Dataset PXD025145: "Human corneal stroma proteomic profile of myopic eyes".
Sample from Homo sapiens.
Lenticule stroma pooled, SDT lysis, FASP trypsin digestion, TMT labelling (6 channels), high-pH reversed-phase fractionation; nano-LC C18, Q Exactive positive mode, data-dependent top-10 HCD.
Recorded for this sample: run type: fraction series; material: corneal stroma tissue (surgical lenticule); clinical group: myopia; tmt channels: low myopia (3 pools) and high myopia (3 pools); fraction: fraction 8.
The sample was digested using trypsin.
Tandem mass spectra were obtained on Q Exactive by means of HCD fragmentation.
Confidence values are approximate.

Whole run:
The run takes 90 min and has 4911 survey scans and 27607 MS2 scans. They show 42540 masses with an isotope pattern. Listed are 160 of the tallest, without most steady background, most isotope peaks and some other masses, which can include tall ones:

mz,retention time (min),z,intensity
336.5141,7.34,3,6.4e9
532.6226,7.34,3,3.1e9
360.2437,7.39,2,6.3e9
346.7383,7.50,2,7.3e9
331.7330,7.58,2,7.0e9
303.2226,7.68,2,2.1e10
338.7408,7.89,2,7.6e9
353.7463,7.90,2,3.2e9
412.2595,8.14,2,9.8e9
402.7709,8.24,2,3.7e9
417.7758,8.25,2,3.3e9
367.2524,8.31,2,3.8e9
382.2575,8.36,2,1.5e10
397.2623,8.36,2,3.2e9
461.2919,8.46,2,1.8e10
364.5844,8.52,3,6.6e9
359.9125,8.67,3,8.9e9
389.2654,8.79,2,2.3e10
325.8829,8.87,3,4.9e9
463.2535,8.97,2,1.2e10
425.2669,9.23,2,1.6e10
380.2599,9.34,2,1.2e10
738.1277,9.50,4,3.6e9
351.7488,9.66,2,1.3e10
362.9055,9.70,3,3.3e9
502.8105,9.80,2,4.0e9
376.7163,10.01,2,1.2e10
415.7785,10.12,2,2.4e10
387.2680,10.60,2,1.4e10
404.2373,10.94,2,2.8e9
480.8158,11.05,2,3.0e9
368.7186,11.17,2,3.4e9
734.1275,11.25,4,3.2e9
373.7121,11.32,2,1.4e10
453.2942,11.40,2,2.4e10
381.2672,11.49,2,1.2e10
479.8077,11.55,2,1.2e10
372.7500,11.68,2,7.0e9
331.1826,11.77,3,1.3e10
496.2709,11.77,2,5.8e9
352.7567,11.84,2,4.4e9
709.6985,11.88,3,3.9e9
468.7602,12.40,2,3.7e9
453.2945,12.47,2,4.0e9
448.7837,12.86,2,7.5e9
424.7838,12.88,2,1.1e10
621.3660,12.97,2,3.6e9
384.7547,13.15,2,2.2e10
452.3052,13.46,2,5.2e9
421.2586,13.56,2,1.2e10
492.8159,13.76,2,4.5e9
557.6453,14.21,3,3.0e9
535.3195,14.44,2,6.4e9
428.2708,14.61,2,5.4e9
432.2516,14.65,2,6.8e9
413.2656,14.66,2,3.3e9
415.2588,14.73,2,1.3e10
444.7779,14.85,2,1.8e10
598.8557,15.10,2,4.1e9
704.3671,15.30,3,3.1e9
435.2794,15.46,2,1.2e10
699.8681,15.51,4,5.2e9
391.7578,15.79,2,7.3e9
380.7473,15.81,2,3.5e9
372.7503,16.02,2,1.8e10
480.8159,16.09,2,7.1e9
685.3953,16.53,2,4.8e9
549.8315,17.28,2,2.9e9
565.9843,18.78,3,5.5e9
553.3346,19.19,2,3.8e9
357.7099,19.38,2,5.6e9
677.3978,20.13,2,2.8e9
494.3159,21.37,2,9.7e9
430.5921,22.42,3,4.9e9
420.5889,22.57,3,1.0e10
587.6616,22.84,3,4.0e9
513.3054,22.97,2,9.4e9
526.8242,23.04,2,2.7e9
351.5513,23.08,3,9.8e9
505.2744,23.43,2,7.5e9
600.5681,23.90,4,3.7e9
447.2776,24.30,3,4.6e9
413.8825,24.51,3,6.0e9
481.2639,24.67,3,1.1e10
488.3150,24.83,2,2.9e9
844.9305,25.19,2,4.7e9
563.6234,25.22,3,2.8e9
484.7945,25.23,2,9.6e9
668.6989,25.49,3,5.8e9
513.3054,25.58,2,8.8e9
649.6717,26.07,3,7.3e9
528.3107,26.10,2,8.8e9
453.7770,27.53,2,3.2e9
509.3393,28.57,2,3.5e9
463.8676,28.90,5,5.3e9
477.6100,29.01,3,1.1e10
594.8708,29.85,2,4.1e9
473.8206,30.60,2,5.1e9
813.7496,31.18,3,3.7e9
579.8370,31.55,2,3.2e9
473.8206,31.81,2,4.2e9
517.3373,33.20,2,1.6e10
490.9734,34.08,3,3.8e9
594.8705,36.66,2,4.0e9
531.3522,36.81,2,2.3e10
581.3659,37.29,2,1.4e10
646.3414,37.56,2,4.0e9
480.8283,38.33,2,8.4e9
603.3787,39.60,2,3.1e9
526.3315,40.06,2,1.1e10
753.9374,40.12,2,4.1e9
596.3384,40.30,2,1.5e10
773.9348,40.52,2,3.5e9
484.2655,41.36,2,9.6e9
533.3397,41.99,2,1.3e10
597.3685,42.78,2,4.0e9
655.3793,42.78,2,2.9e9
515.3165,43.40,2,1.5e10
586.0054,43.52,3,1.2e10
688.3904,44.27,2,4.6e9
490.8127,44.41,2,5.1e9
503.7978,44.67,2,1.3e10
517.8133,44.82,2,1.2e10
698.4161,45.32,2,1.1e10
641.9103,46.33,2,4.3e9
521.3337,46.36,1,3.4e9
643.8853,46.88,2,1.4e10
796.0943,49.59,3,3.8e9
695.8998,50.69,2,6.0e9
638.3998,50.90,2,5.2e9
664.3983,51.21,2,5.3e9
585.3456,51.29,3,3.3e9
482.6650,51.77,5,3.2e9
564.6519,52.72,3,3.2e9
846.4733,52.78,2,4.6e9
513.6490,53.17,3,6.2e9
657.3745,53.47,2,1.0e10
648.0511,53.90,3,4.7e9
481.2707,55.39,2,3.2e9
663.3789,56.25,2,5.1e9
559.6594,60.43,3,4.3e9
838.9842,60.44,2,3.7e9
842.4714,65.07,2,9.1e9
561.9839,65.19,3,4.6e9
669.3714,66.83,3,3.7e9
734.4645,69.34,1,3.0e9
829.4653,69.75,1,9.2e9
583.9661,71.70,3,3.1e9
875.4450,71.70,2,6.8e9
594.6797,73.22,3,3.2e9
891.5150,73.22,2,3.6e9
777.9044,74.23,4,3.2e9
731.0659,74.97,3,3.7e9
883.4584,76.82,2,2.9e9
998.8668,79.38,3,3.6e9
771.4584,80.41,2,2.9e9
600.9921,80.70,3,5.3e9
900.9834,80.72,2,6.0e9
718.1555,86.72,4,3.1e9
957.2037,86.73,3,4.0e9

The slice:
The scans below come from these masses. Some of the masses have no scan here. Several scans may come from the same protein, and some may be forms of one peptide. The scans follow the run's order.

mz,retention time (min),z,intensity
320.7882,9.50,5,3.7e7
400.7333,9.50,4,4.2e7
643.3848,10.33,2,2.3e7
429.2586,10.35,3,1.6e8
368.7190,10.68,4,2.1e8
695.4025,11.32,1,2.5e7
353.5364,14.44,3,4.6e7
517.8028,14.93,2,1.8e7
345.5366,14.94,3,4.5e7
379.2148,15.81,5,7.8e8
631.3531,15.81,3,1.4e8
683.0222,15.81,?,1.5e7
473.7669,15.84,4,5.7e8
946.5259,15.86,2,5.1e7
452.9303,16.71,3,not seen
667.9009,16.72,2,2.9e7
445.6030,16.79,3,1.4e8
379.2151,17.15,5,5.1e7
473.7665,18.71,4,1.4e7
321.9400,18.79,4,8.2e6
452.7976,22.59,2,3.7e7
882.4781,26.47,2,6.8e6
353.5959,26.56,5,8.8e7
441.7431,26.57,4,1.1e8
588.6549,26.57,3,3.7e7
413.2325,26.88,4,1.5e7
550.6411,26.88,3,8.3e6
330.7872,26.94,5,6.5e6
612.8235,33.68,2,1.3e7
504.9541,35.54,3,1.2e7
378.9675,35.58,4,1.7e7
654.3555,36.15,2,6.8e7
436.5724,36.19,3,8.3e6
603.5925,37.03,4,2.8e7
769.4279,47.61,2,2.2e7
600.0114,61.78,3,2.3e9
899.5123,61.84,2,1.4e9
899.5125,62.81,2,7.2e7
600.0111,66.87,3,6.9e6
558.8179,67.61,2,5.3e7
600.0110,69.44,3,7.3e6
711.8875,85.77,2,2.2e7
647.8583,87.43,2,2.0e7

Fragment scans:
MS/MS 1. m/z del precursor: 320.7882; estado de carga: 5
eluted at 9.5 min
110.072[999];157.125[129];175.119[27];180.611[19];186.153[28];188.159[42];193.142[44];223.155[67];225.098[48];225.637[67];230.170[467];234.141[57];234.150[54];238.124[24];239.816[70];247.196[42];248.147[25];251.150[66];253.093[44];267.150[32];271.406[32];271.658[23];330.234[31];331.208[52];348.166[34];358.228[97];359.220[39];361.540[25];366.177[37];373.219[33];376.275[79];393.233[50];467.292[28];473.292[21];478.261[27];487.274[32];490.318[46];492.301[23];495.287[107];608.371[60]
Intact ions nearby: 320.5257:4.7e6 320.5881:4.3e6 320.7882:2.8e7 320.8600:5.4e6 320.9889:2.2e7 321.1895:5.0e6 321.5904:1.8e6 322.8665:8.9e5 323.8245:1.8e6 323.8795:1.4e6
Assigned peaks:
110.072,Imm-H
230.170,whole tag
495.287,b2
358.228,b1
376.275,y1
223.155,internal HL-28
251.150,internal HL
608.371,b3
225.098,internal DH-28
490.318,y2
253.093,internal DH
366.177,internal HLD
373.219,b4(2+)
487.274,b6(2+)
330.234,a1
467.292,a2
478.261,b2-17
248.147,b2(2+)
473.292,y2-17
Peptide: [+229.1629]-QHLHLDHNK[+229.1629]
Certainty: 99%

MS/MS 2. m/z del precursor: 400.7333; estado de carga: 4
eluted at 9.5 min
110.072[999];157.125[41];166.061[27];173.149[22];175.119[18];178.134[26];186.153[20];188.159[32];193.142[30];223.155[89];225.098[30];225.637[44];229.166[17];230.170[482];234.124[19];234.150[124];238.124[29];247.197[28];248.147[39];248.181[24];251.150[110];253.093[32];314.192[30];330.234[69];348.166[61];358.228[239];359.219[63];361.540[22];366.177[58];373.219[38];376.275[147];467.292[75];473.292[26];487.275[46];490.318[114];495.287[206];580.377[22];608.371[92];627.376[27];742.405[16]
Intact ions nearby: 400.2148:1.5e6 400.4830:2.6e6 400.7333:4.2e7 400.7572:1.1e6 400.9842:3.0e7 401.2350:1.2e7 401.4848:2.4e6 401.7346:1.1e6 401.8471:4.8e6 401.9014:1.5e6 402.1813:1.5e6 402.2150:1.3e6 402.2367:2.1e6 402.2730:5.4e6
Same neutral mass as scan 1, in a different charge state and at about the same time. The peaks in common include that scan's b1, b2, b2(2+), b3, b4(2+), b6(2+), y1 and y2.
Assigned peaks:
110.072,Imm-H
230.170,whole tag
358.228,b1
495.287,b2
376.275,y1
490.318,y2
251.150,internal HL
608.371,b3
223.155,internal HL-28
467.292,a2
330.234,a1
366.177,internal HLD
487.275,b6(2+)
248.147,b2(2+)
373.219,b4(2+)
253.093,internal DH
225.098,internal DH-28
314.192,y3(2+)
627.376,y3
473.292,y2-17
580.377,a3
742.405,y4
Peptide: [+229.1629]-QHLHLDHNK[+229.1629]
Certainty: 99%

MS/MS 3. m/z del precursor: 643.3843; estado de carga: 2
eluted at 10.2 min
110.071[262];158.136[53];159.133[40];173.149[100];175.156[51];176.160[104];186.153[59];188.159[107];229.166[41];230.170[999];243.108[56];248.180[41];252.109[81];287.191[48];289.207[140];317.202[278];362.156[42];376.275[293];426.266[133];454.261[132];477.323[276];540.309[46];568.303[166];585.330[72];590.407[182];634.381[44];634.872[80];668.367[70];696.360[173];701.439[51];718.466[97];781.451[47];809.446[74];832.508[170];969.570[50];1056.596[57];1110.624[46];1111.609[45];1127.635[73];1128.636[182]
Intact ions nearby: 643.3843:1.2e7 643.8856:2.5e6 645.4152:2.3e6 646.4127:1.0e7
Assigned peaks:
230.170,whole tag
376.275,y1
317.202,b1
477.323,y2
110.071,Imm-H
590.407,y3
696.360,b4
832.508,y5
568.303,b3
289.207,a1
426.266,a2
454.261,b2
718.466,y4
252.109,internal HN
634.872,p-17(2+)
809.446,b5
668.367,a4
243.108,internal NQ
701.439,y4-17
969.570,y6
781.451,a5
540.309,a3
634.381,p-18(2+)
Peptide: [+229.1629]-SHNQLTK[+229.1629]
Certainty: 99%

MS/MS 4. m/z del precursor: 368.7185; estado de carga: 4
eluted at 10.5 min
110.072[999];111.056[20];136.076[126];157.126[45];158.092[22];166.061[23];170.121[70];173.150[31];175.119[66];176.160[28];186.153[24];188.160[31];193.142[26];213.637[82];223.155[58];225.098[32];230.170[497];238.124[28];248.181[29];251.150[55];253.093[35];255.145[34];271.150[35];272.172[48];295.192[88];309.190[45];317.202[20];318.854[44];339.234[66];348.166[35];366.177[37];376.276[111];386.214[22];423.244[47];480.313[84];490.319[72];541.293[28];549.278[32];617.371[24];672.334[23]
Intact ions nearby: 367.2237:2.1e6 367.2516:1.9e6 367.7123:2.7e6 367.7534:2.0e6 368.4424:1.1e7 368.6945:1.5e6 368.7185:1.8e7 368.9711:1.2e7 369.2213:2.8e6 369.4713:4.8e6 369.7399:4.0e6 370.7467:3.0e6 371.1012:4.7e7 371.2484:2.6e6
Against scan 2, the neutral mass is about 128.06 Da lighter. Shared peaks include scan 2's y1 and y2. Shifted by that mass, divided by the ion's charge: that scan's b3 to 480.313 (b2 here), b4(2+) to 309.190 (b3(2+) here), b6(2+) to 423.244 (b5(2+) here).
Assigned peaks:
110.072,Imm-H
230.170,whole tag
376.276,y1
480.313,b2
490.319,y2
339.234,a1
223.155,internal LH-28
251.150,internal LH
423.244,b5(2+)
309.190,b3(2+)
366.177,internal HLD
253.093,internal DH
225.098,internal DH-28
617.371,b3
Peptide: [+229.1629]-HLHLDHNK[+229.1629]
Certainty: 65%

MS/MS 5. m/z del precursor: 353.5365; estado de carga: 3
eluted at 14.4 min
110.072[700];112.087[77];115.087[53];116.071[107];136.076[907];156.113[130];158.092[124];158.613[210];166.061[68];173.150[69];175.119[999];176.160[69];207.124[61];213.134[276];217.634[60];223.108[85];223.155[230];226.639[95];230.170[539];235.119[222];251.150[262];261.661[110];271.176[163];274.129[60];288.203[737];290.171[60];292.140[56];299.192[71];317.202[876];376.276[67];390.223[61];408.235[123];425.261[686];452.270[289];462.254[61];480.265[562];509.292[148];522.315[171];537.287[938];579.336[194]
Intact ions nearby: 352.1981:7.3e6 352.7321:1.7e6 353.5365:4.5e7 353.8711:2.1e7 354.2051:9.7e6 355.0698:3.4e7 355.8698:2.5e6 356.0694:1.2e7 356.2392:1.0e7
Assigned peaks:
175.119,y1
537.287,b3
136.076,Imm-Y
317.202,b1
288.203,y2
110.072,Imm-H
425.261,y3
480.265,b2
230.170,whole tag
452.270,a2
213.134,y3(2+)
251.150,internal HL
223.155,internal HL-28
235.119,internal PH
579.336,y5
522.315,y4
271.176,y2-17
509.292,a3
158.092,y1-17
408.235,y3-17
261.661,y4(2+)
112.087,Imm-R-17
207.124,internal PH-28
462.254,b2-18
290.171,y5(2+)
292.140,internal GPH
Peptide: [+229.1629]-SYGPHLR
Certainty: 99%

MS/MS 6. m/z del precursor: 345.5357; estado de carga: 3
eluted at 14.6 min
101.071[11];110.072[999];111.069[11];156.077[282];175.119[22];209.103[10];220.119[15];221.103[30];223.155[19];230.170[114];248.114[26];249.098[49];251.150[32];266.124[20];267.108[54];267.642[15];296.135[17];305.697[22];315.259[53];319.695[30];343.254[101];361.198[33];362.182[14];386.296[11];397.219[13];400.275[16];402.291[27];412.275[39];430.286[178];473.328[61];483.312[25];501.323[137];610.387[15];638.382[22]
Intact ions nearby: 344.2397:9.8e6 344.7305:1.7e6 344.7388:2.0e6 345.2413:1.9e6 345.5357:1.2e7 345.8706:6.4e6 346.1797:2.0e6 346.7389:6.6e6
Assigned peaks:
110.072,Imm-H
156.077,y1
430.286,b2
501.323,b3
230.170,whole tag
343.254,b1
473.328,a3
267.108,y2-17
315.259,a1
412.275,b2-18
251.150,internal HL
319.695,b4(2+)
402.291,a2
483.312,b3-18
638.382,b4
266.124,y2-18
223.155,internal HL-28
296.135,internal SAH
267.642,y4(2+)
610.387,a4
397.219,y3
101.071,Imm-Q
209.103,internal AH
Peptide: [+229.1629]-ISAHLQH
Certainty: 98%

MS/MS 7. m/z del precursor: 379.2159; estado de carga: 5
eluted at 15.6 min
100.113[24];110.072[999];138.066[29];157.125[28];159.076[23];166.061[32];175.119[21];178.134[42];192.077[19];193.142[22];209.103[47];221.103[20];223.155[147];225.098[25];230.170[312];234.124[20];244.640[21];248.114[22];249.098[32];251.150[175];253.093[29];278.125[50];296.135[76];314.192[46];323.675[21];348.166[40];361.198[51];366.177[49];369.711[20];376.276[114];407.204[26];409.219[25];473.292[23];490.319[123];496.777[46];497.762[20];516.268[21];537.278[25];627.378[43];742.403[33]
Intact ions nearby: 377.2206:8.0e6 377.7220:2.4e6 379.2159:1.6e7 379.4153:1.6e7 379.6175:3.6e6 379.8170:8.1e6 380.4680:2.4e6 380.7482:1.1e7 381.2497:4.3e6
Compared with scan 2, the neutral mass is about 292.14 Da heavier. The peaks in common include that scan's y1, y2, y3, y3(2+) and y4.
Assigned peaks:
110.072,Imm-H
230.170,whole tag
251.150,internal HL
223.155,internal HL-28
490.319,y2
376.276,y1
296.135,internal SAH
278.125,internal SAH-18
366.177,internal HLD
209.103,internal AH
314.192,y3(2+)
496.777,y6(2+)
627.378,y3
742.403,y4
253.093,internal DH
225.098,internal DH-28
409.219,b4
473.292,y2-17
159.076,internal SA
516.268,internal HLQH
Peptide: ISAHLQHLHLDHNK[+229.1629]
Certainty: 85%

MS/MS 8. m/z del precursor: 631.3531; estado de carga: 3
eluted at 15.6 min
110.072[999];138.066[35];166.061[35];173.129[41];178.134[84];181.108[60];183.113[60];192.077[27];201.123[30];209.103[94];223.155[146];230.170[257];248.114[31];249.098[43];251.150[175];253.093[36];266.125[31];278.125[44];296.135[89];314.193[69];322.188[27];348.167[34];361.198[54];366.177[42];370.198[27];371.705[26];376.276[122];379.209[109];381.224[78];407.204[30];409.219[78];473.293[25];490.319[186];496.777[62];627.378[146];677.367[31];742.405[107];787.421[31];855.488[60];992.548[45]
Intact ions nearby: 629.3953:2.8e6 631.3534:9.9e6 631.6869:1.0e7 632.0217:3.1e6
The same neutral mass as scan 7, at another charge and at about the same time. Recurring here: that scan's b4, y1, y2, y3, y3(2+), y4 and y6(2+).
Assigned peaks:
110.072,Imm-H
230.170,whole tag
490.319,y2
251.150,internal HL
627.378,y3
223.155,internal HL-28
376.276,y1
379.209,internal HLQ
742.405,y4
209.103,internal AH
296.135,internal SAH
381.224,a4
409.219,b4
314.193,y3(2+)
496.777,y6(2+)
183.113,b2-18
181.108,internal AH-28
855.488,y5
992.548,y6
278.125,internal SAH-18
366.177,internal HLD
173.129,a2
253.093,internal DH
787.421,b7
266.125,internal QH
677.367,y9-17(2+)
201.123,b2
322.188,internal AHL
371.705,y4(2+)
473.293,y2-17
Peptide: ISAHLQHLHLDHNK[+229.1629]
Certainty: 99%

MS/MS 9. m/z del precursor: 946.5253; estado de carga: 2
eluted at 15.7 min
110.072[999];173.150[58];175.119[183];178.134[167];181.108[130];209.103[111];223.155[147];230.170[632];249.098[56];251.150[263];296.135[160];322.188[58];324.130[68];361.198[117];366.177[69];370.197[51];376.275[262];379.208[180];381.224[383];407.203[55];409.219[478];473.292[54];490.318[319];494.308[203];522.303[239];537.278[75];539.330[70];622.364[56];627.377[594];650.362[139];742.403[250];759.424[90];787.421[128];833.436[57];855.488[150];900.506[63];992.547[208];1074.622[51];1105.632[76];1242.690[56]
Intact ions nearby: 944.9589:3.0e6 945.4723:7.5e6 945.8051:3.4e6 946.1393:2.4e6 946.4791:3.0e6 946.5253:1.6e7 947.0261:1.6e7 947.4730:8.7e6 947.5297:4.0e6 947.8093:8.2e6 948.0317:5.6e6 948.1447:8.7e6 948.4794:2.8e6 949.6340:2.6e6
The same neutral mass as scan 8, in a different charge state and at about the same time. Shared peaks include that scan's b4, b7, y1, y2, y3, y4, y5 and y6.
Assigned peaks:
110.072,Imm-H
230.170,whole tag
627.377,y3
409.219,b4
381.224,a4
490.318,y2
251.150,internal HL
376.275,y1
742.403,y4
522.303,b5
992.547,y6
494.308,a5
379.208,internal HLQ
296.135,internal SAH
855.488,y5
223.155,internal HL-28
650.362,b6
181.108,internal AH-28
787.421,b7
209.103,internal AH
759.424,a7
1105.632,y7
366.177,internal HLD
900.506,b8
322.188,internal AHL
622.364,a6
1242.690,y8
473.292,y2-17
Peptide: ISAHLQHLHLDHNK[+229.1629]
Certainty: 99%

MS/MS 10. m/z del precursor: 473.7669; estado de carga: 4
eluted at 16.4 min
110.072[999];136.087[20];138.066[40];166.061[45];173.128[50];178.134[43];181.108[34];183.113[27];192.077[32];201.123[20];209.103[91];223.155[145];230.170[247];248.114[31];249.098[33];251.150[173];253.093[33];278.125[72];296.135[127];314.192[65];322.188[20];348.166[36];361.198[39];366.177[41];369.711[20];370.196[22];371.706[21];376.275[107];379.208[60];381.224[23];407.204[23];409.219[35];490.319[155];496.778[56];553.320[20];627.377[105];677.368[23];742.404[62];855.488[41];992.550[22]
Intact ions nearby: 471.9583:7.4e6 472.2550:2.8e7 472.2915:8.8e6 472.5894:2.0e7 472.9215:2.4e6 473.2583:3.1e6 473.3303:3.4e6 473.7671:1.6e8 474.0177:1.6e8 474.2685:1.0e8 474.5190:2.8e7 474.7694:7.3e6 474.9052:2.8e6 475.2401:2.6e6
Same neutral mass as scan 8, at another charge. Shared peaks include scan 8's y2, y3, y3(2+), y4, y4(2+), y5, y6 and y6(2+).
Assigned peaks:
110.072,Imm-H
230.170,whole tag
251.150,internal HL
490.319,y2
223.155,internal HL-28
296.135,internal SAH
376.275,y1
627.377,y3
209.103,internal AH
278.125,internal SAH-18
314.192,y3(2+)
742.404,y4
379.208,internal HLQ
496.778,y6(2+)
173.128,a2
366.177,internal HLD
855.488,y5
409.219,b4
181.108,internal AH-28
253.093,internal DH
183.113,b2-18
677.368,y9-17(2+)
381.224,a4
992.550,y6
371.706,y4(2+)
553.320,y7(2+)
201.123,b2
322.188,internal AHL
Peptide: ISAHLQHLHLDHNK[+229.1629]
Certainty: 99%

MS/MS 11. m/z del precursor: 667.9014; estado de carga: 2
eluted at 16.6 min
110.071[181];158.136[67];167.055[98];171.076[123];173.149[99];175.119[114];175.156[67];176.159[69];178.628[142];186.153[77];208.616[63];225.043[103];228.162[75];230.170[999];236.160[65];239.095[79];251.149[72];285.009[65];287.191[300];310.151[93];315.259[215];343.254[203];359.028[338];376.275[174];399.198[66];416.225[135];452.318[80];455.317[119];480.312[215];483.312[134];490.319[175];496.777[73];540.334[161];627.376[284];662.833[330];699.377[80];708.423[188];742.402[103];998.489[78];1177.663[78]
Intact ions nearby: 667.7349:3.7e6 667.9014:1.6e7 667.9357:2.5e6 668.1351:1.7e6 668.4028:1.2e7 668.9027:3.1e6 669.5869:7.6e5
Compared with scan 2, the neutral mass is about 265.12 Da lighter. Shared peaks include that scan's y1, y2, y3 and y4. Shifted by that mass: scan 2's b3 to 343.254 (b1 here).
Assigned peaks:
230.170,whole tag
627.376,y3
315.259,a1
480.312,b2
343.254,b1
708.423,b4
110.071,Imm-H
490.319,y2
376.275,y1
742.402,y4
452.318,a2
496.777,y6(2+)
Peptide: [+229.1629]-LHLDHNK[+229.1629]
Certainty: 98%

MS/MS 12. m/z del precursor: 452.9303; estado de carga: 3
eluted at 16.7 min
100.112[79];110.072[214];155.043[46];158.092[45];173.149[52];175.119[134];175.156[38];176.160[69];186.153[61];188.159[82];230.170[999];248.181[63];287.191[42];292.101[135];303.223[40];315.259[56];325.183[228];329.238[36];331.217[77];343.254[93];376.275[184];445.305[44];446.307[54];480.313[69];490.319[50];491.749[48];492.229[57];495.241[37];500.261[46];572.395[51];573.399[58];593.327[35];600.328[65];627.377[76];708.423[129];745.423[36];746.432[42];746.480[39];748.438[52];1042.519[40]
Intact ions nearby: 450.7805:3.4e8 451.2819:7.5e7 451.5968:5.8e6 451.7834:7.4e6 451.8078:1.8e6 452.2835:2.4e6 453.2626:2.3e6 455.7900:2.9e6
Compared with scan 11, the neutral mass is about 21.98 Da heavier. The peaks in common include that scan's b1, b2, y1, y2 and y3.
Assigned peaks:
230.170,whole tag
110.072,Imm-H
376.275,y1
343.254,b1
627.377,y3
480.313,b2
315.259,a1
490.319,y2
Peptide: [+229.1629]-LHLDHNK[+229.1629], carrying a sodium ion in place of a proton (+21.982 Da) at an undetermined site
Certainty: 90%

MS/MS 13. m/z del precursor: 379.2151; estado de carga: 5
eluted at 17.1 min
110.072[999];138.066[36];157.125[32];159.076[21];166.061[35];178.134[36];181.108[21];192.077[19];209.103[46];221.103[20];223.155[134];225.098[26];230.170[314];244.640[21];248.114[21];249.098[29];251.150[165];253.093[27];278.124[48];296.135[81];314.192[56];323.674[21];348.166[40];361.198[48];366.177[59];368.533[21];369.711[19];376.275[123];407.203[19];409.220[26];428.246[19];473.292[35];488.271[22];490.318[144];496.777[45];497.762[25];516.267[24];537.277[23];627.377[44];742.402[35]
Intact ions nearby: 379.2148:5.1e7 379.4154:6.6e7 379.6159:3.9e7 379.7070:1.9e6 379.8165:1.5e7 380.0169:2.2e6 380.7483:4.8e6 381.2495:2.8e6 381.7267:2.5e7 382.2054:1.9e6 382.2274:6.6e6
The same neutral mass as scan 10, in a different charge state. The peaks in common include that scan's b4, y1, y2, y3, y3(2+), y4 and y6(2+).
Assigned peaks:
110.072,Imm-H
230.170,whole tag
251.150,internal HL
490.318,y2
223.155,internal HL-28
376.275,y1
296.135,internal SAH
366.177,internal HLD
314.192,y3(2+)
278.124,internal SAH-18
209.103,internal AH
496.777,y6(2+)
627.377,y3
742.402,y4
473.292,y2-17
253.093,internal DH
225.098,internal DH-28
409.220,b4
516.267,internal HLQH
159.076,internal SA
181.108,internal AH-28
428.246,y5(2+)
Peptide: ISAHLQHLHLDHNK[+229.1629]
Certainty: 99%

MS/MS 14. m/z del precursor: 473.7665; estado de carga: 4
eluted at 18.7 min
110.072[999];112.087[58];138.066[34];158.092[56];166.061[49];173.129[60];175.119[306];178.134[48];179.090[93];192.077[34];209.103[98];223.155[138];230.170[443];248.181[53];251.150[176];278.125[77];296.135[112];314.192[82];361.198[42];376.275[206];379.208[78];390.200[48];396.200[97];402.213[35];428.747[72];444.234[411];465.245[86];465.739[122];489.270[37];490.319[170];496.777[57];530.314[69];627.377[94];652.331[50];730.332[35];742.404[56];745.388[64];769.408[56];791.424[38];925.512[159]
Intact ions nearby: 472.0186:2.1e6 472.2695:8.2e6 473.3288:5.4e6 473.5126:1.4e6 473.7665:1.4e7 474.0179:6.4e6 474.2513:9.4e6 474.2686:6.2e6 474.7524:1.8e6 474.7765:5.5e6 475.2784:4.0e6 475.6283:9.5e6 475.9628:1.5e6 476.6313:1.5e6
The same neutral mass as scan 8, in a different charge state, but 3 min later. The peaks in common include scan 8's y1, y2, y3, y3(2+), y4 and y6(2+).
Assigned peaks:
110.072,Imm-H
230.170,whole tag
376.275,y1
490.319,y2
296.135,internal SAH
627.377,y3
314.192,y3(2+)
379.208,internal HLQ
278.125,internal SAH-18
173.129,a2
496.777,y6(2+)
769.408,b7-18
742.404,y4
Peptide: ISAHLQHLHLDHNK[+229.1629]
Certainty: 90%

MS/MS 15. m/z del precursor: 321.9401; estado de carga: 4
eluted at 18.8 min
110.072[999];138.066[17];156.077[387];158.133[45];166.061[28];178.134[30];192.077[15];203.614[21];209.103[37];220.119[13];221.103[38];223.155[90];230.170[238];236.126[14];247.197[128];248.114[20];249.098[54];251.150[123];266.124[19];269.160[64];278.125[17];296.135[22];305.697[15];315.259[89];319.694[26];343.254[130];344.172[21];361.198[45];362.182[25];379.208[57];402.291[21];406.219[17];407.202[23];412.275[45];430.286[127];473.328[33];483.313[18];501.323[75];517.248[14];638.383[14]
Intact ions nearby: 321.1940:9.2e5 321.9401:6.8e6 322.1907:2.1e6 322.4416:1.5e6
Compared with scan 6, this peptide measures about 250.15 Da heavier. The peaks in common include scan 6's b1, b2, b3, b4, b4(2+) and y1.
Assigned peaks:
110.072,Imm-H
156.077,y1
230.170,whole tag
343.254,b1
430.286,b2
251.150,y2-18
315.259,a1
501.323,b3
269.160,y2
379.208,internal HLQ
412.275,b2-18
209.103,internal AH
473.328,a3
319.694,b4(2+)
296.135,internal SAH
402.291,a2
203.614,y3(2+)
266.124,internal QH
483.313,b3-18
138.066,y1-18
406.219,y3
278.125,internal SAH-18
638.383,b4
517.248,y4-17
Peptide: [+229.1629]-ISAHLQHLH
Certainty: 99%

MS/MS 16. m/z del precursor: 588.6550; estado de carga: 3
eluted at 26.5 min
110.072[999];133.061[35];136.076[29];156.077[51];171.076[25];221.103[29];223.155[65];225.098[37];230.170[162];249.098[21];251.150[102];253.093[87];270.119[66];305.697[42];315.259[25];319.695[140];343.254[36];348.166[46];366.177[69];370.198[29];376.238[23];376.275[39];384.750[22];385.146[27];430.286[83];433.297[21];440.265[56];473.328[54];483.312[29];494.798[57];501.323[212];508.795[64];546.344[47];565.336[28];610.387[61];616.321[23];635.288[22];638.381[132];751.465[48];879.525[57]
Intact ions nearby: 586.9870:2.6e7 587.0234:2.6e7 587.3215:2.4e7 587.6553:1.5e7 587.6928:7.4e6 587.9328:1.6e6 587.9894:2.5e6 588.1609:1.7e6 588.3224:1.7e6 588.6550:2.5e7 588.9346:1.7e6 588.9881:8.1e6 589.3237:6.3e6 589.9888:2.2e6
Against scan 15, this peptide measures about 479.21 Da heavier. Recurring here: scan 15's b1, b2, b3, b4 and b4(2+). Moved by the same mass: that scan's y1 to 635.288 (y5 here).
Assigned peaks:
110.072,Imm-H
501.323,b3
230.170,whole tag
319.695,b4(2+)
638.381,b4
251.150,internal HL
253.093,y2-17
430.286,b2
366.177,y6-17(2+)
270.119,y2
223.155,internal HL-28
508.795,b7(2+)
610.387,a4
879.525,b6
440.265,b6(2+)
473.328,a3
751.465,b5
343.254,b1
133.061,y1
483.312,b3-18
565.336,b8(2+)
385.146,y3
315.259,a1
376.238,b5(2+)
635.288,y5
Peptide: [+229.1629]-ISAHLQHLHLDHN
Certainty: 99%

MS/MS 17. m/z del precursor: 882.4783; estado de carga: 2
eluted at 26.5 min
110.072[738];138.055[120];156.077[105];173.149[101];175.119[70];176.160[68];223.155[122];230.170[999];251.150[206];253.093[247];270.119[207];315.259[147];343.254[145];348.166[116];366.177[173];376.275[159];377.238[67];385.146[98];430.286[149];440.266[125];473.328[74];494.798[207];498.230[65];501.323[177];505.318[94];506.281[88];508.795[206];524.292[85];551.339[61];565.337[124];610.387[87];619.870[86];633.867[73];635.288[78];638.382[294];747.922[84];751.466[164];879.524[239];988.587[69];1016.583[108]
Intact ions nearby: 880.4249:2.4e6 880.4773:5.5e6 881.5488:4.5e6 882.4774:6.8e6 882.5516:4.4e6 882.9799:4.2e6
The same neutral mass as scan 16, in a different charge state and at about the same time. Recurring here: that scan's b5, b6, b6(2+), b7(2+), b8(2+), y2, y3 and y5.
Assigned peaks:
230.170,whole tag
110.072,Imm-H
638.382,b4
253.093,y2-17
879.524,b6
270.119,y2
251.150,internal HL
508.795,b7(2+)
501.323,b3
366.177,y6-17(2+)
751.466,b5
430.286,b2
315.259,a1
343.254,b1
440.266,b6(2+)
565.337,b8(2+)
223.155,internal HL-28
1016.583,b7
385.146,y3
610.387,a4
747.922,b11(2+)
635.288,y5
473.328,a3
633.867,b9(2+)
988.587,a7
498.230,y4
Peptide: [+229.1629]-ISAHLQHLHLDHN
Certainty: 99%

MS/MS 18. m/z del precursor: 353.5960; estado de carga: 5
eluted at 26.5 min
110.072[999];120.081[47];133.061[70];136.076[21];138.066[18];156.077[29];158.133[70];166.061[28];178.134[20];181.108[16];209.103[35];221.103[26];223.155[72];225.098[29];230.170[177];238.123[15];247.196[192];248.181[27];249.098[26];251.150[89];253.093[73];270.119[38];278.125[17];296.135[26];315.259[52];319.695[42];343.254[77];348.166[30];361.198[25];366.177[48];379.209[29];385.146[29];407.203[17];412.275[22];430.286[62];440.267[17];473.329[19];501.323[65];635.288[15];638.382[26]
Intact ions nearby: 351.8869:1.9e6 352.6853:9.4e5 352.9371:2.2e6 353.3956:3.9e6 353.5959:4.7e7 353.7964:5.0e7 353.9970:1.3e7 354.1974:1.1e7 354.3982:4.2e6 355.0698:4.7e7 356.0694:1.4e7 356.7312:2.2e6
The same neutral mass as scan 16, at another charge and at about the same time. Recurring here: scan 16's b3, b4, b4(2+), b6(2+), y1, y2, y3 and y5.
Assigned peaks:
110.072,Imm-H
230.170,whole tag
251.150,internal HL
343.254,b1
253.093,y2-17
223.155,internal HL-28
133.061,y1
501.323,b3
430.286,b2
315.259,a1
366.177,y6-17(2+)
319.695,b4(2+)
270.119,y2
209.103,internal AH
385.146,y3
379.209,internal HLQ
638.382,b4
296.135,internal SAH
412.275,b2-18
473.329,a3
440.267,b6(2+)
278.125,internal SAH-18
181.108,internal AH-28
635.288,y5
Peptide: [+229.1629]-ISAHLQHLHLDHN
Certainty: 99%

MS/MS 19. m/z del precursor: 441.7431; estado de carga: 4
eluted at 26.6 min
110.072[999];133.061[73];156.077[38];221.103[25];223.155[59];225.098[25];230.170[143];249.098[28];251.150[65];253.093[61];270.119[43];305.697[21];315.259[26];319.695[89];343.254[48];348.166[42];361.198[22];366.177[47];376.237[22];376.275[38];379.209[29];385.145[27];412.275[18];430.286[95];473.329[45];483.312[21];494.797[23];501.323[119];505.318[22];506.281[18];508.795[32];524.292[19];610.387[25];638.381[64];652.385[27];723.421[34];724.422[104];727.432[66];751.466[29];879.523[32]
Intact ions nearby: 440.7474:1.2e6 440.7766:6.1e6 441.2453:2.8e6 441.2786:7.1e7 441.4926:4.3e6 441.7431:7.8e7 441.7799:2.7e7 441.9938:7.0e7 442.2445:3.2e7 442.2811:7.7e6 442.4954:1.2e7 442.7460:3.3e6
Same neutral mass as scan 16, at another charge and at about the same time. Recurring here: scan 16's b4(2+), b5, b5(2+), b6, b7(2+), y1, y2 and y3.
Assigned peaks:
110.072,Imm-H
230.170,whole tag
501.323,b3
430.286,b2
319.695,b4(2+)
133.061,y1
251.150,internal HL
638.381,b4
253.093,y2-17
223.155,internal HL-28
343.254,b1
366.177,y6-17(2+)
473.329,a3
270.119,y2
508.795,b7(2+)
879.523,b6
379.209,internal HLQ
751.466,b5
385.145,y3
315.259,a1
610.387,a4
376.237,b5(2+)
483.312,b3-18
412.275,b2-18
Peptide: [+229.1629]-ISAHLQHLHLDHN
Certainty: 99%

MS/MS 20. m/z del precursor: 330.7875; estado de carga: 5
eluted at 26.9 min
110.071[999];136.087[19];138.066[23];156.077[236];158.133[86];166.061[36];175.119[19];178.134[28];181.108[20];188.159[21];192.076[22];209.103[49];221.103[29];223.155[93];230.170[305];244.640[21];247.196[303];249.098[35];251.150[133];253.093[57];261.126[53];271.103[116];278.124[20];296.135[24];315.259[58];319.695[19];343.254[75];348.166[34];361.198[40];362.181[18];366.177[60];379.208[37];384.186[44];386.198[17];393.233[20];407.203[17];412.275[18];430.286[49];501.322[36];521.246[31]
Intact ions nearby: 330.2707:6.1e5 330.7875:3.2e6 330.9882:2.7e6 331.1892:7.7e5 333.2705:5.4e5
Against scan 17, the neutral mass is about 114.04 Da lighter. Shared peaks include scan 17's b1, b2 and b3. Shifted by that mass: that scan's y2 to 156.077 (y1 here), y3 to 271.103 (y2 here), y4 to 384.186 (y3 here), y5 to 521.246 (y4 here).
Assigned peaks:
110.071,Imm-H
230.170,whole tag
156.077,y1
251.150,internal HL
271.103,y2
223.155,internal HL-28
343.254,b1
366.177,y3-18
315.259,a1
253.093,y2-18
261.126,y4(2+)
209.103,internal AH
430.286,b2
384.186,y3
379.208,internal HLQ
501.322,b3
521.246,y4
296.135,internal SAH
138.066,y1-18
278.124,internal SAH-18
181.108,internal AH-28
319.695,b4(2+)
412.275,b2-18
386.198,y6(2+)
Peptide: [+229.1629]-ISAHLQHLHLDH
Certainty: 99%

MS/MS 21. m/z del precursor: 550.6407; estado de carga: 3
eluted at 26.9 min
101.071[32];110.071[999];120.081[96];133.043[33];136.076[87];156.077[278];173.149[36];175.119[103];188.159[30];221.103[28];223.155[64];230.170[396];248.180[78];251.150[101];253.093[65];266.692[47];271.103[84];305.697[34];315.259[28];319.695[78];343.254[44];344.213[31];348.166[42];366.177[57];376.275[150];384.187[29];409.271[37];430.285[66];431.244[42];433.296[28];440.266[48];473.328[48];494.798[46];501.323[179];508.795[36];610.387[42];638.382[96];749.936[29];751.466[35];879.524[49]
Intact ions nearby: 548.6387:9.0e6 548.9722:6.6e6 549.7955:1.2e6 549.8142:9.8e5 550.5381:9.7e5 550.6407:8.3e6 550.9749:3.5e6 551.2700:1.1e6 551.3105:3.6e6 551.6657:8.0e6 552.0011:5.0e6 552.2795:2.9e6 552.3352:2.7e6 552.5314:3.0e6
The same neutral mass as scan 20, at another charge and at about the same time. Shared peaks include scan 20's b1, b2, b3, b4(2+), y1, y2 and y3.
Assigned peaks:
110.071,Imm-H
230.170,whole tag
156.077,y1
501.323,b3
251.150,internal HL
638.382,b4
271.103,y2
319.695,b4(2+)
430.285,b2
253.093,y2-18
223.155,internal HL-28
366.177,y3-18
879.524,b6
473.328,a3
440.266,b6(2+)
343.254,b1
610.387,a4
508.795,b7(2+)
751.466,b5
101.071,Imm-Q
384.187,y3
315.259,a1
Peptide: [+229.1629]-ISAHLQHLHLDH
Certainty: 99%

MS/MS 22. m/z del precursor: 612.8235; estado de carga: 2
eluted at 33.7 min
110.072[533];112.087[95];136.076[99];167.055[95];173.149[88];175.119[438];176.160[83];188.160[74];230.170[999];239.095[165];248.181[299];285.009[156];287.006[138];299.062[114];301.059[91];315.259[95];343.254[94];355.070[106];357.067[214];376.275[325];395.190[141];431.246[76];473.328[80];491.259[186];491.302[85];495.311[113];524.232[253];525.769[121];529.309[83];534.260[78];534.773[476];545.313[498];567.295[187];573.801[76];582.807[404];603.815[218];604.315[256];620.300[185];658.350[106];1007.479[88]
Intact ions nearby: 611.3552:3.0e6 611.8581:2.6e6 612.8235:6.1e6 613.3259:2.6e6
Assigned peaks:
230.170,whole tag
545.313,b3
175.119,y1
604.315,p-17(2+)
603.815,p-18(2+)
315.259,a1
112.087,Imm-R-17
343.254,b1
529.309,y5
Peptide: [+229.1629]-LSDEGLPSR plus a sodium ion in place of a proton (+21.982 Da), site not determined
Certainty: 90%

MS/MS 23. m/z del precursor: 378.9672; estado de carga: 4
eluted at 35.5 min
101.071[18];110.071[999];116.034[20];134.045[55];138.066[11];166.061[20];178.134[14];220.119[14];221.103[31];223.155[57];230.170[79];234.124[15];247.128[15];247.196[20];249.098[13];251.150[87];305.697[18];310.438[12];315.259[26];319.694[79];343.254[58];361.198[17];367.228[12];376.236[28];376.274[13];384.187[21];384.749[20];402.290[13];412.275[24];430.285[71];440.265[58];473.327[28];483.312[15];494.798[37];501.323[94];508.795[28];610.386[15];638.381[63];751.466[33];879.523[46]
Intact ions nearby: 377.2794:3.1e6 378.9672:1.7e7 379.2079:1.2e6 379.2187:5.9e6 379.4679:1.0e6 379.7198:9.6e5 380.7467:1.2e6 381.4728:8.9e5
Compared with scan 21, this peptide measures about 137.06 Da lighter. Shared peaks include that scan's b2, b3, b4, b4(2+), b5, b6, b6(2+) and b7(2+). Shifted by that mass: scan 21's y2 to 134.045 (y1 here), y3 to 247.128 (y2 here).
Assigned peaks:
110.071,Imm-H
501.323,b3
251.150,internal HL
230.170,whole tag
319.694,b4(2+)
430.285,b2
638.381,b4
440.265,b6(2+)
343.254,b1
223.155,internal HL-28
134.045,y1
879.523,b6
751.466,b5
508.795,b7(2+)
376.236,b5(2+)
473.327,a3
315.259,a1
412.275,b2-18
384.187,y3
116.034,y1-18
101.071,Imm-Q
247.128,y2
610.386,a4
483.312,b3-18
402.290,a2
367.228,b5-18(2+)
Peptide: [+229.1629]-ISAHLQHLHLD
Certainty: 99%

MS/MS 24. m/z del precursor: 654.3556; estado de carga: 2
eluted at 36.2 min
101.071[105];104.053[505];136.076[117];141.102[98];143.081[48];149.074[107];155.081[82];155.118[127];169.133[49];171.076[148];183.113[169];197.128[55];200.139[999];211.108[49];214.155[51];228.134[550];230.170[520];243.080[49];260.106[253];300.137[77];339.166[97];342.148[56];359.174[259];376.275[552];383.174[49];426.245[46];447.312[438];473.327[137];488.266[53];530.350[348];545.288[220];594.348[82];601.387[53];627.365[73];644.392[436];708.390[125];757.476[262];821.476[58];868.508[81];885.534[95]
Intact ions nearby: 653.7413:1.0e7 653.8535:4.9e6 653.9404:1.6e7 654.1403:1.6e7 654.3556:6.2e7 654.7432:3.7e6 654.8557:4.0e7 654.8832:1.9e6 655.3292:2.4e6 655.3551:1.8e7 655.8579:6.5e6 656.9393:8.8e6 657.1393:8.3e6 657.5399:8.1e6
Assigned peaks:
200.139,a2
376.275,y1
228.134,b2
230.170,whole tag
104.053,Imm-M
447.312,y2
644.392,y4-64
530.350,y3-64
757.476,y5-64
359.174,b3
260.106,internal MQ
708.390,y4
101.071,Imm-Q
885.534,y6-64
594.348,y3
821.476,y5
342.148,b3-17
211.108,b2-17
Peptide: NLMQLNM[+15.9949]AK[+229.1629]
Certainty: 99%

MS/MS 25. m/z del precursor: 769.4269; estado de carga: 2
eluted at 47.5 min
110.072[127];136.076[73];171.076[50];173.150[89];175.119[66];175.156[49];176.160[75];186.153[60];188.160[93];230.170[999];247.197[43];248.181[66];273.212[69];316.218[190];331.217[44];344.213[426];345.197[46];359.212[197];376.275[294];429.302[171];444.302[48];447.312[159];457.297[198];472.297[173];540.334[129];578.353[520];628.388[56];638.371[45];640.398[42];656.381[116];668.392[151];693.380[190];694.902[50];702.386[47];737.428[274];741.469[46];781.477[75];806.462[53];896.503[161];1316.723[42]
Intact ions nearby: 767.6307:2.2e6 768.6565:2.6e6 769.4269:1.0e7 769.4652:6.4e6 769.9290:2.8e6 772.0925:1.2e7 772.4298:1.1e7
Assigned peaks:
230.170,whole tag
578.353,y3
344.213,b1
376.275,y1
737.428,p-64(2+)
457.297,b2
693.380,y4
316.218,a1
429.302,a2
896.503,b6-64
447.312,y2
668.392,b4-64
540.334,b3-64
781.477,b5-64
806.462,y5
Peptide: [+229.1629]-NLM[+15.9949]QLN[+0.9840]MAK[+229.1629]
Certainty: 99%

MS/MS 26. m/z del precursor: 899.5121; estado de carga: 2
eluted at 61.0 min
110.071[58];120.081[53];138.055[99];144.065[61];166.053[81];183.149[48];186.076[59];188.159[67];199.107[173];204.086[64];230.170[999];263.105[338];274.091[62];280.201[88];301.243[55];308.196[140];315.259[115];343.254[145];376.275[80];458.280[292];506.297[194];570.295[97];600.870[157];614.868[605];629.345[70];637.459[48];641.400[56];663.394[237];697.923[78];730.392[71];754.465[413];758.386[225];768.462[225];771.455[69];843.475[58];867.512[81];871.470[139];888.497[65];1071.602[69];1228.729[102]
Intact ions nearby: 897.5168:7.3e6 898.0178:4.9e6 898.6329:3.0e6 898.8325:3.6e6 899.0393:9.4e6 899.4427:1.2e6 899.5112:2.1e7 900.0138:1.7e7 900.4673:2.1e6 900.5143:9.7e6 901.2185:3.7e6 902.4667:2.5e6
Assigned peaks:
230.170,whole tag
614.868,b7(2+)
263.105,y2
458.280,b2
663.394,b8(2+)
758.386,b5
768.462,b10(2+)
506.297,y5-64
199.107,y2-64
343.254,b1
308.196,internal PPI
871.470,b6
315.259,a1
1228.729,b7
570.295,y5
166.053,y1
867.512,p-64(2+)
730.392,a5
629.345,b4
843.475,a6
Peptide: [+229.1629]-LDGNEIK[+229.1629]PPIPM[+15.9949]
Certainty: 85%
Next best: [+229.1629]-LDGNEIK[+229.1629]PPIP[+15.9949]M, probability 15%

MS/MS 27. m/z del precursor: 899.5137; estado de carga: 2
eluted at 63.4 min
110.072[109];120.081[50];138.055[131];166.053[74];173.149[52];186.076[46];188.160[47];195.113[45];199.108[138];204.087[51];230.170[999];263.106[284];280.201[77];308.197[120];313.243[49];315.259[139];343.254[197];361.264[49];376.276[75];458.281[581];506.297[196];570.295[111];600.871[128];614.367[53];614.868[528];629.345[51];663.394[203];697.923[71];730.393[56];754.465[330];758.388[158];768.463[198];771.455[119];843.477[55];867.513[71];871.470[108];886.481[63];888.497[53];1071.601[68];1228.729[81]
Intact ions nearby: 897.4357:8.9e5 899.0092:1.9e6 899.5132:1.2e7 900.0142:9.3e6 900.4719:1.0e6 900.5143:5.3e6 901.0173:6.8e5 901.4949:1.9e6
Same precursor as scan 26, but 2 min later. The peaks in common include scan 26's b6, b7, b7(2+), b8(2+), b10(2+), y1, y2 and y5.
Assigned peaks:
230.170,whole tag
458.281,b2
614.868,b7(2+)
263.106,y2
663.394,b8(2+)
768.463,b10(2+)
343.254,b1
506.297,y5-64
758.388,b5
315.259,a1
199.108,y2-64
308.197,internal PPI
570.295,y5
871.470,b6
1228.729,b7
166.053,y1
867.513,p-64(2+)
730.393,a5
843.477,a6
629.345,b4
195.113,internal PP
Peptide: [+229.1629]-LDGNEIK[+229.1629]PPIPM[+15.9949]
Certainty: 85%
Next best: [+229.1629]-LDGNEIK[+229.1629]PPIP[+15.9949]M, probability 15%

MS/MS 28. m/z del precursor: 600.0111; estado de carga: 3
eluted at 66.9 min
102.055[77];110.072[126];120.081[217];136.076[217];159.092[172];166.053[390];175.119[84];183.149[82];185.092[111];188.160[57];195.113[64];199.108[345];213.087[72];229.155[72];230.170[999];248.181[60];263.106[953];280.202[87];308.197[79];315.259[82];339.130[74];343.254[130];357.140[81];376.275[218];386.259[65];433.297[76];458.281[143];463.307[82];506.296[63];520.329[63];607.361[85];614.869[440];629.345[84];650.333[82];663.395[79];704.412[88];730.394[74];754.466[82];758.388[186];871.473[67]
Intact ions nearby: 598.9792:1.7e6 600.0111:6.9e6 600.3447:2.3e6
Same neutral mass as scan 27, at another charge, but 3 min later. Recurring here: scan 27's b2, b4, b5, b6, b7(2+), b8(2+), y1 and y2.
Assigned peaks:
230.170,whole tag
263.106,y2
614.869,b7(2+)
166.053,y1
199.108,y2-64
758.388,b5
458.281,b2
343.254,b1
629.345,b4
315.259,a1
663.395,b8(2+)
308.197,internal PPI
102.055,Imm-E
730.394,a5
871.473,b6
506.296,y5-64
Peptide: [+229.1629]-LDGNEIK[+229.1629]PPIPM[+15.9949]
Certainty: 98%

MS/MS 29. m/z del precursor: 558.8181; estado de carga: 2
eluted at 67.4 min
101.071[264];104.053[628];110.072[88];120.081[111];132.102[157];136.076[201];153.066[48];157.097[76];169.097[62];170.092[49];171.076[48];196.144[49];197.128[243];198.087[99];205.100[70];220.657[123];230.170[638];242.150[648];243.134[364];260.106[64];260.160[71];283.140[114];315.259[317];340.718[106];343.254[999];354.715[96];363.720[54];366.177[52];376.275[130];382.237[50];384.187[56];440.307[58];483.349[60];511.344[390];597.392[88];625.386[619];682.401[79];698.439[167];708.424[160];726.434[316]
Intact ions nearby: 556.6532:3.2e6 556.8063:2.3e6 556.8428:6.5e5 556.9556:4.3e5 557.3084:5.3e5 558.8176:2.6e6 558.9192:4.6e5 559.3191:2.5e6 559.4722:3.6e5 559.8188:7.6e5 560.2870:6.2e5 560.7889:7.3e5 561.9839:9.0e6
Assigned peaks:
343.254,b1
242.150,y2-18
230.170,whole tag
104.053,Imm-M
625.386,b4
511.344,b3
243.134,y2-17
315.259,a1
726.434,b5
101.071,Imm-Q
698.439,a5
708.424,b5-18
132.102,y1
283.140,internal PAN
597.392,a4
260.160,y2
260.106,internal MQ
169.097,internal PA
483.349,a3
440.307,b2
384.187,internal PANT
Peptide: [+229.1629]-LPANTMQL
Certainty: 99%

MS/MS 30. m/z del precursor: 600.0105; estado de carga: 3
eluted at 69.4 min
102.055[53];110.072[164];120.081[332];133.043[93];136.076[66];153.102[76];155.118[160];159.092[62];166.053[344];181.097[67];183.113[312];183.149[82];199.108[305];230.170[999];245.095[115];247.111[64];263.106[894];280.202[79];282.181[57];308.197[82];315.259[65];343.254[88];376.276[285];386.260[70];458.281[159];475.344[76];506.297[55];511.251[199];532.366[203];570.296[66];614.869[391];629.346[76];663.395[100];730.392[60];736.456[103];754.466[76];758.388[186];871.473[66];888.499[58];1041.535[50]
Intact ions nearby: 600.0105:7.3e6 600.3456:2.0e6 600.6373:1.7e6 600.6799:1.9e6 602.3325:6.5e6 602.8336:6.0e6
Same neutral mass as scan 26, at another charge, but 8 min later. Shared peaks include that scan's b4, b5, b6, b7(2+), b8(2+), y1, y2 and y5.
Assigned peaks:
230.170,whole tag
263.106,y2
614.869,b7(2+)
166.053,y1
199.108,y2-64
758.388,b5
458.281,b2
245.095,y2-18
663.395,b8(2+)
343.254,b1
308.197,internal PPI
629.346,b4
871.473,b6
570.296,y5
315.259,a1
730.392,a5
506.297,y5-64
102.055,Imm-E
Peptide: [+229.1629]-LDGNEIK[+229.1629]PPIPM[+15.9949]
Certainty: 98%

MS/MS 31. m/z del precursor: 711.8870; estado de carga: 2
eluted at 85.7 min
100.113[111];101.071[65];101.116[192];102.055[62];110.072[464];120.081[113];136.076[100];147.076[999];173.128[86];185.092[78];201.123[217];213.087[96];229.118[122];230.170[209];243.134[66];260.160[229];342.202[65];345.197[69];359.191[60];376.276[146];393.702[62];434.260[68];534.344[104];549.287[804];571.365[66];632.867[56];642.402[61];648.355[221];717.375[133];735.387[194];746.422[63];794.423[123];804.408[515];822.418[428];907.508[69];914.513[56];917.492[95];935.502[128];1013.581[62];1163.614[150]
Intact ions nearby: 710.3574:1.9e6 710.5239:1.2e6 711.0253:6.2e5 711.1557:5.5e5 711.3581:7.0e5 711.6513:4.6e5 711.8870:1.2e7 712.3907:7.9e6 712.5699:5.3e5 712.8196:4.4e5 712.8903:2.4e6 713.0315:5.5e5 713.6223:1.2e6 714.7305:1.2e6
Assigned peaks:
147.076,y1
549.287,b3
804.408,b6-18
822.418,b6
260.160,y2
648.355,b4
201.123,internal SI
230.170,whole tag
735.387,b5
1163.614,b9
717.375,b5-18
935.502,b7
794.423,a6
229.118,internal LD
120.081,Imm-F
917.492,b7-18
173.128,internal SI-28
907.508,a7
434.260,b2
243.134,y2-17
101.071,Imm-Q
342.202,internal ILD
Peptide: [+229.1629]-GFDVSSILDLQ
Certainty: 99%

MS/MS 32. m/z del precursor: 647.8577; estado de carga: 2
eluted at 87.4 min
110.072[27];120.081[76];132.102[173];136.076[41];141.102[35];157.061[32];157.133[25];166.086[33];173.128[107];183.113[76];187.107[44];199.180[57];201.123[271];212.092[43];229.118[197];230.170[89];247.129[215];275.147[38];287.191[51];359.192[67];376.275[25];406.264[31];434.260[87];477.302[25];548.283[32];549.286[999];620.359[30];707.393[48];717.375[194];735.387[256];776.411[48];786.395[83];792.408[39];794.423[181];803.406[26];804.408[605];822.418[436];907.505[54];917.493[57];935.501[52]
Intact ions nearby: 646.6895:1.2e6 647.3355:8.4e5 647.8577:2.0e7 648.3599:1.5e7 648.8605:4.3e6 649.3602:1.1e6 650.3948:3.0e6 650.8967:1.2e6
Compared with scan 31, the neutral mass is about 128.06 Da lighter. Shared peaks include that scan's b2, b3, b5, b6 and b7. Moved by the same mass: scan 31's y2 to 132.102 (y1 here).
Assigned peaks:
549.286,b3
804.408,b6-18
822.418,b6
201.123,internal SI
735.387,b5
247.129,y2
229.118,y2-18
717.375,b5-18
794.423,a6
132.102,y1
173.128,internal SI-28
230.170,whole tag
434.260,b2
183.113,internal SI-18
120.081,Imm-F
917.493,b7-18
907.505,a7
935.501,b7
287.191,b1
707.393,a5
187.107,internal VS
406.264,a2
Peptide: [+229.1629]-GFDVSSILDL
Certainty: 99%

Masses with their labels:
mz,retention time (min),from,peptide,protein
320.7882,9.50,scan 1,[+229.1629]-QHLHLDHNK[+229.1629],KERA
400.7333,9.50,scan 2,[+229.1629]-QHLHLDHNK[+229.1629],KERA
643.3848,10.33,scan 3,[+229.1629]-SHNQLTK[+229.1629],KERA
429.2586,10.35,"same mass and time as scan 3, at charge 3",[+229.1629]-SHNQLTK[+229.1629],KERA
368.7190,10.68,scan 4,[+229.1629]-HLHLDHNK[+229.1629] (uncertain),"KERA, if the peptide is right"
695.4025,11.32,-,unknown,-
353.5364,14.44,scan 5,[+229.1629]-SYGPHLR,KERA
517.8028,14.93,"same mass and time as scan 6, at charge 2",[+229.1629]-ISAHLQH,KERA
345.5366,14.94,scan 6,[+229.1629]-ISAHLQH,KERA
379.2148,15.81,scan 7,ISAHLQHLHLDHNK[+229.1629],KERA
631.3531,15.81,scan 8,ISAHLQHLHLDHNK[+229.1629],KERA
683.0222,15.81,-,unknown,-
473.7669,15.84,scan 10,ISAHLQHLHLDHNK[+229.1629],KERA
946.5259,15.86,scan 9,ISAHLQHLHLDHNK[+229.1629],KERA
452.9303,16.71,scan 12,[+229.1629]-LHLDHNK[+229.1629] with a sodium ion in place of a proton (+21.982 Da) (unlocalised),KERA (or a close relative)
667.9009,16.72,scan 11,[+229.1629]-LHLDHNK[+229.1629],KERA (or a close relative)
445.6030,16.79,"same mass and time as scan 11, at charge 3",[+229.1629]-LHLDHNK[+229.1629],KERA (or a close relative)
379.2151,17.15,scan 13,ISAHLQHLHLDHNK[+229.1629],KERA
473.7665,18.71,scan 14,ISAHLQHLHLDHNK[+229.1629],KERA
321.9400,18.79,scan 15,[+229.1629]-ISAHLQHLH,KERA
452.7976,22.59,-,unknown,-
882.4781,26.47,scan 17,[+229.1629]-ISAHLQHLHLDHN,KERA
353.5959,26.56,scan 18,[+229.1629]-ISAHLQHLHLDHN,KERA
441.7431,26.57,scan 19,[+229.1629]-ISAHLQHLHLDHN,KERA
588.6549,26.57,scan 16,[+229.1629]-ISAHLQHLHLDHN,KERA
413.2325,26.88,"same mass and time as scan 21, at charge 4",[+229.1629]-ISAHLQHLHLDH,KERA
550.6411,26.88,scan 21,[+229.1629]-ISAHLQHLHLDH,KERA
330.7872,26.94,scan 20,[+229.1629]-ISAHLQHLHLDH,KERA
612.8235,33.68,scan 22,"[+229.1629]-LSDEGLPSR plus a sodium ion in place of a proton (+21.982 Da), site not determined",KERA
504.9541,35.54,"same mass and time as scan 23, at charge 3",[+229.1629]-ISAHLQHLHLD,KERA
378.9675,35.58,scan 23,[+229.1629]-ISAHLQHLHLD,KERA
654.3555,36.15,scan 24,NLMQLNM[+15.9949]AK[+229.1629],KERA
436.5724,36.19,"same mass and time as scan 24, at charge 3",NLMQLNM[+15.9949]AK[+229.1629],KERA
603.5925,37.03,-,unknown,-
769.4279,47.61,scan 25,[+229.1629]-NLM[+15.9949]QLN[+0.9840]MAK[+229.1629],KERA
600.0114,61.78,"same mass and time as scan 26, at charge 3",[+229.1629]-LDGNEIK[+229.1629]PPIPM[+15.9949] (site uncertain),KERA
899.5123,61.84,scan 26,[+229.1629]-LDGNEIK[+229.1629]PPIPM[+15.9949] (site uncertain),KERA
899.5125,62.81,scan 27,[+229.1629]-LDGNEIK[+229.1629]PPIPM[+15.9949] (site uncertain),KERA
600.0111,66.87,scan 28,[+229.1629]-LDGNEIK[+229.1629]PPIPM[+15.9949],KERA
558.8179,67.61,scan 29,[+229.1629]-LPANTMQL,KERA
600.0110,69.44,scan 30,[+229.1629]-LDGNEIK[+229.1629]PPIPM[+15.9949],KERA
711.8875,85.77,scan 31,[+229.1629]-GFDVSSILDLQ,KERA
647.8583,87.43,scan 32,[+229.1629]-GFDVSSILDL,KERA

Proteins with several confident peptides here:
- Scans 1, 2, 3, 5, 6, 7, 8, 9, 10, 11, 12, 13, 14, 15, 16, 17, 18, 19, 20, 21, 22, 23, 24, 25, 26, 27, 28, 29, 30, 31 and 32: 16 peptides of Keratocan (KERA, O60938). These scans cover residues 193-201, 211-218, 249-268, 270-276, 280-293, 317-323 and 327-338 of its 352 residues. 1 of the peptides could also come from a close relative. Scan 4 may belong here too.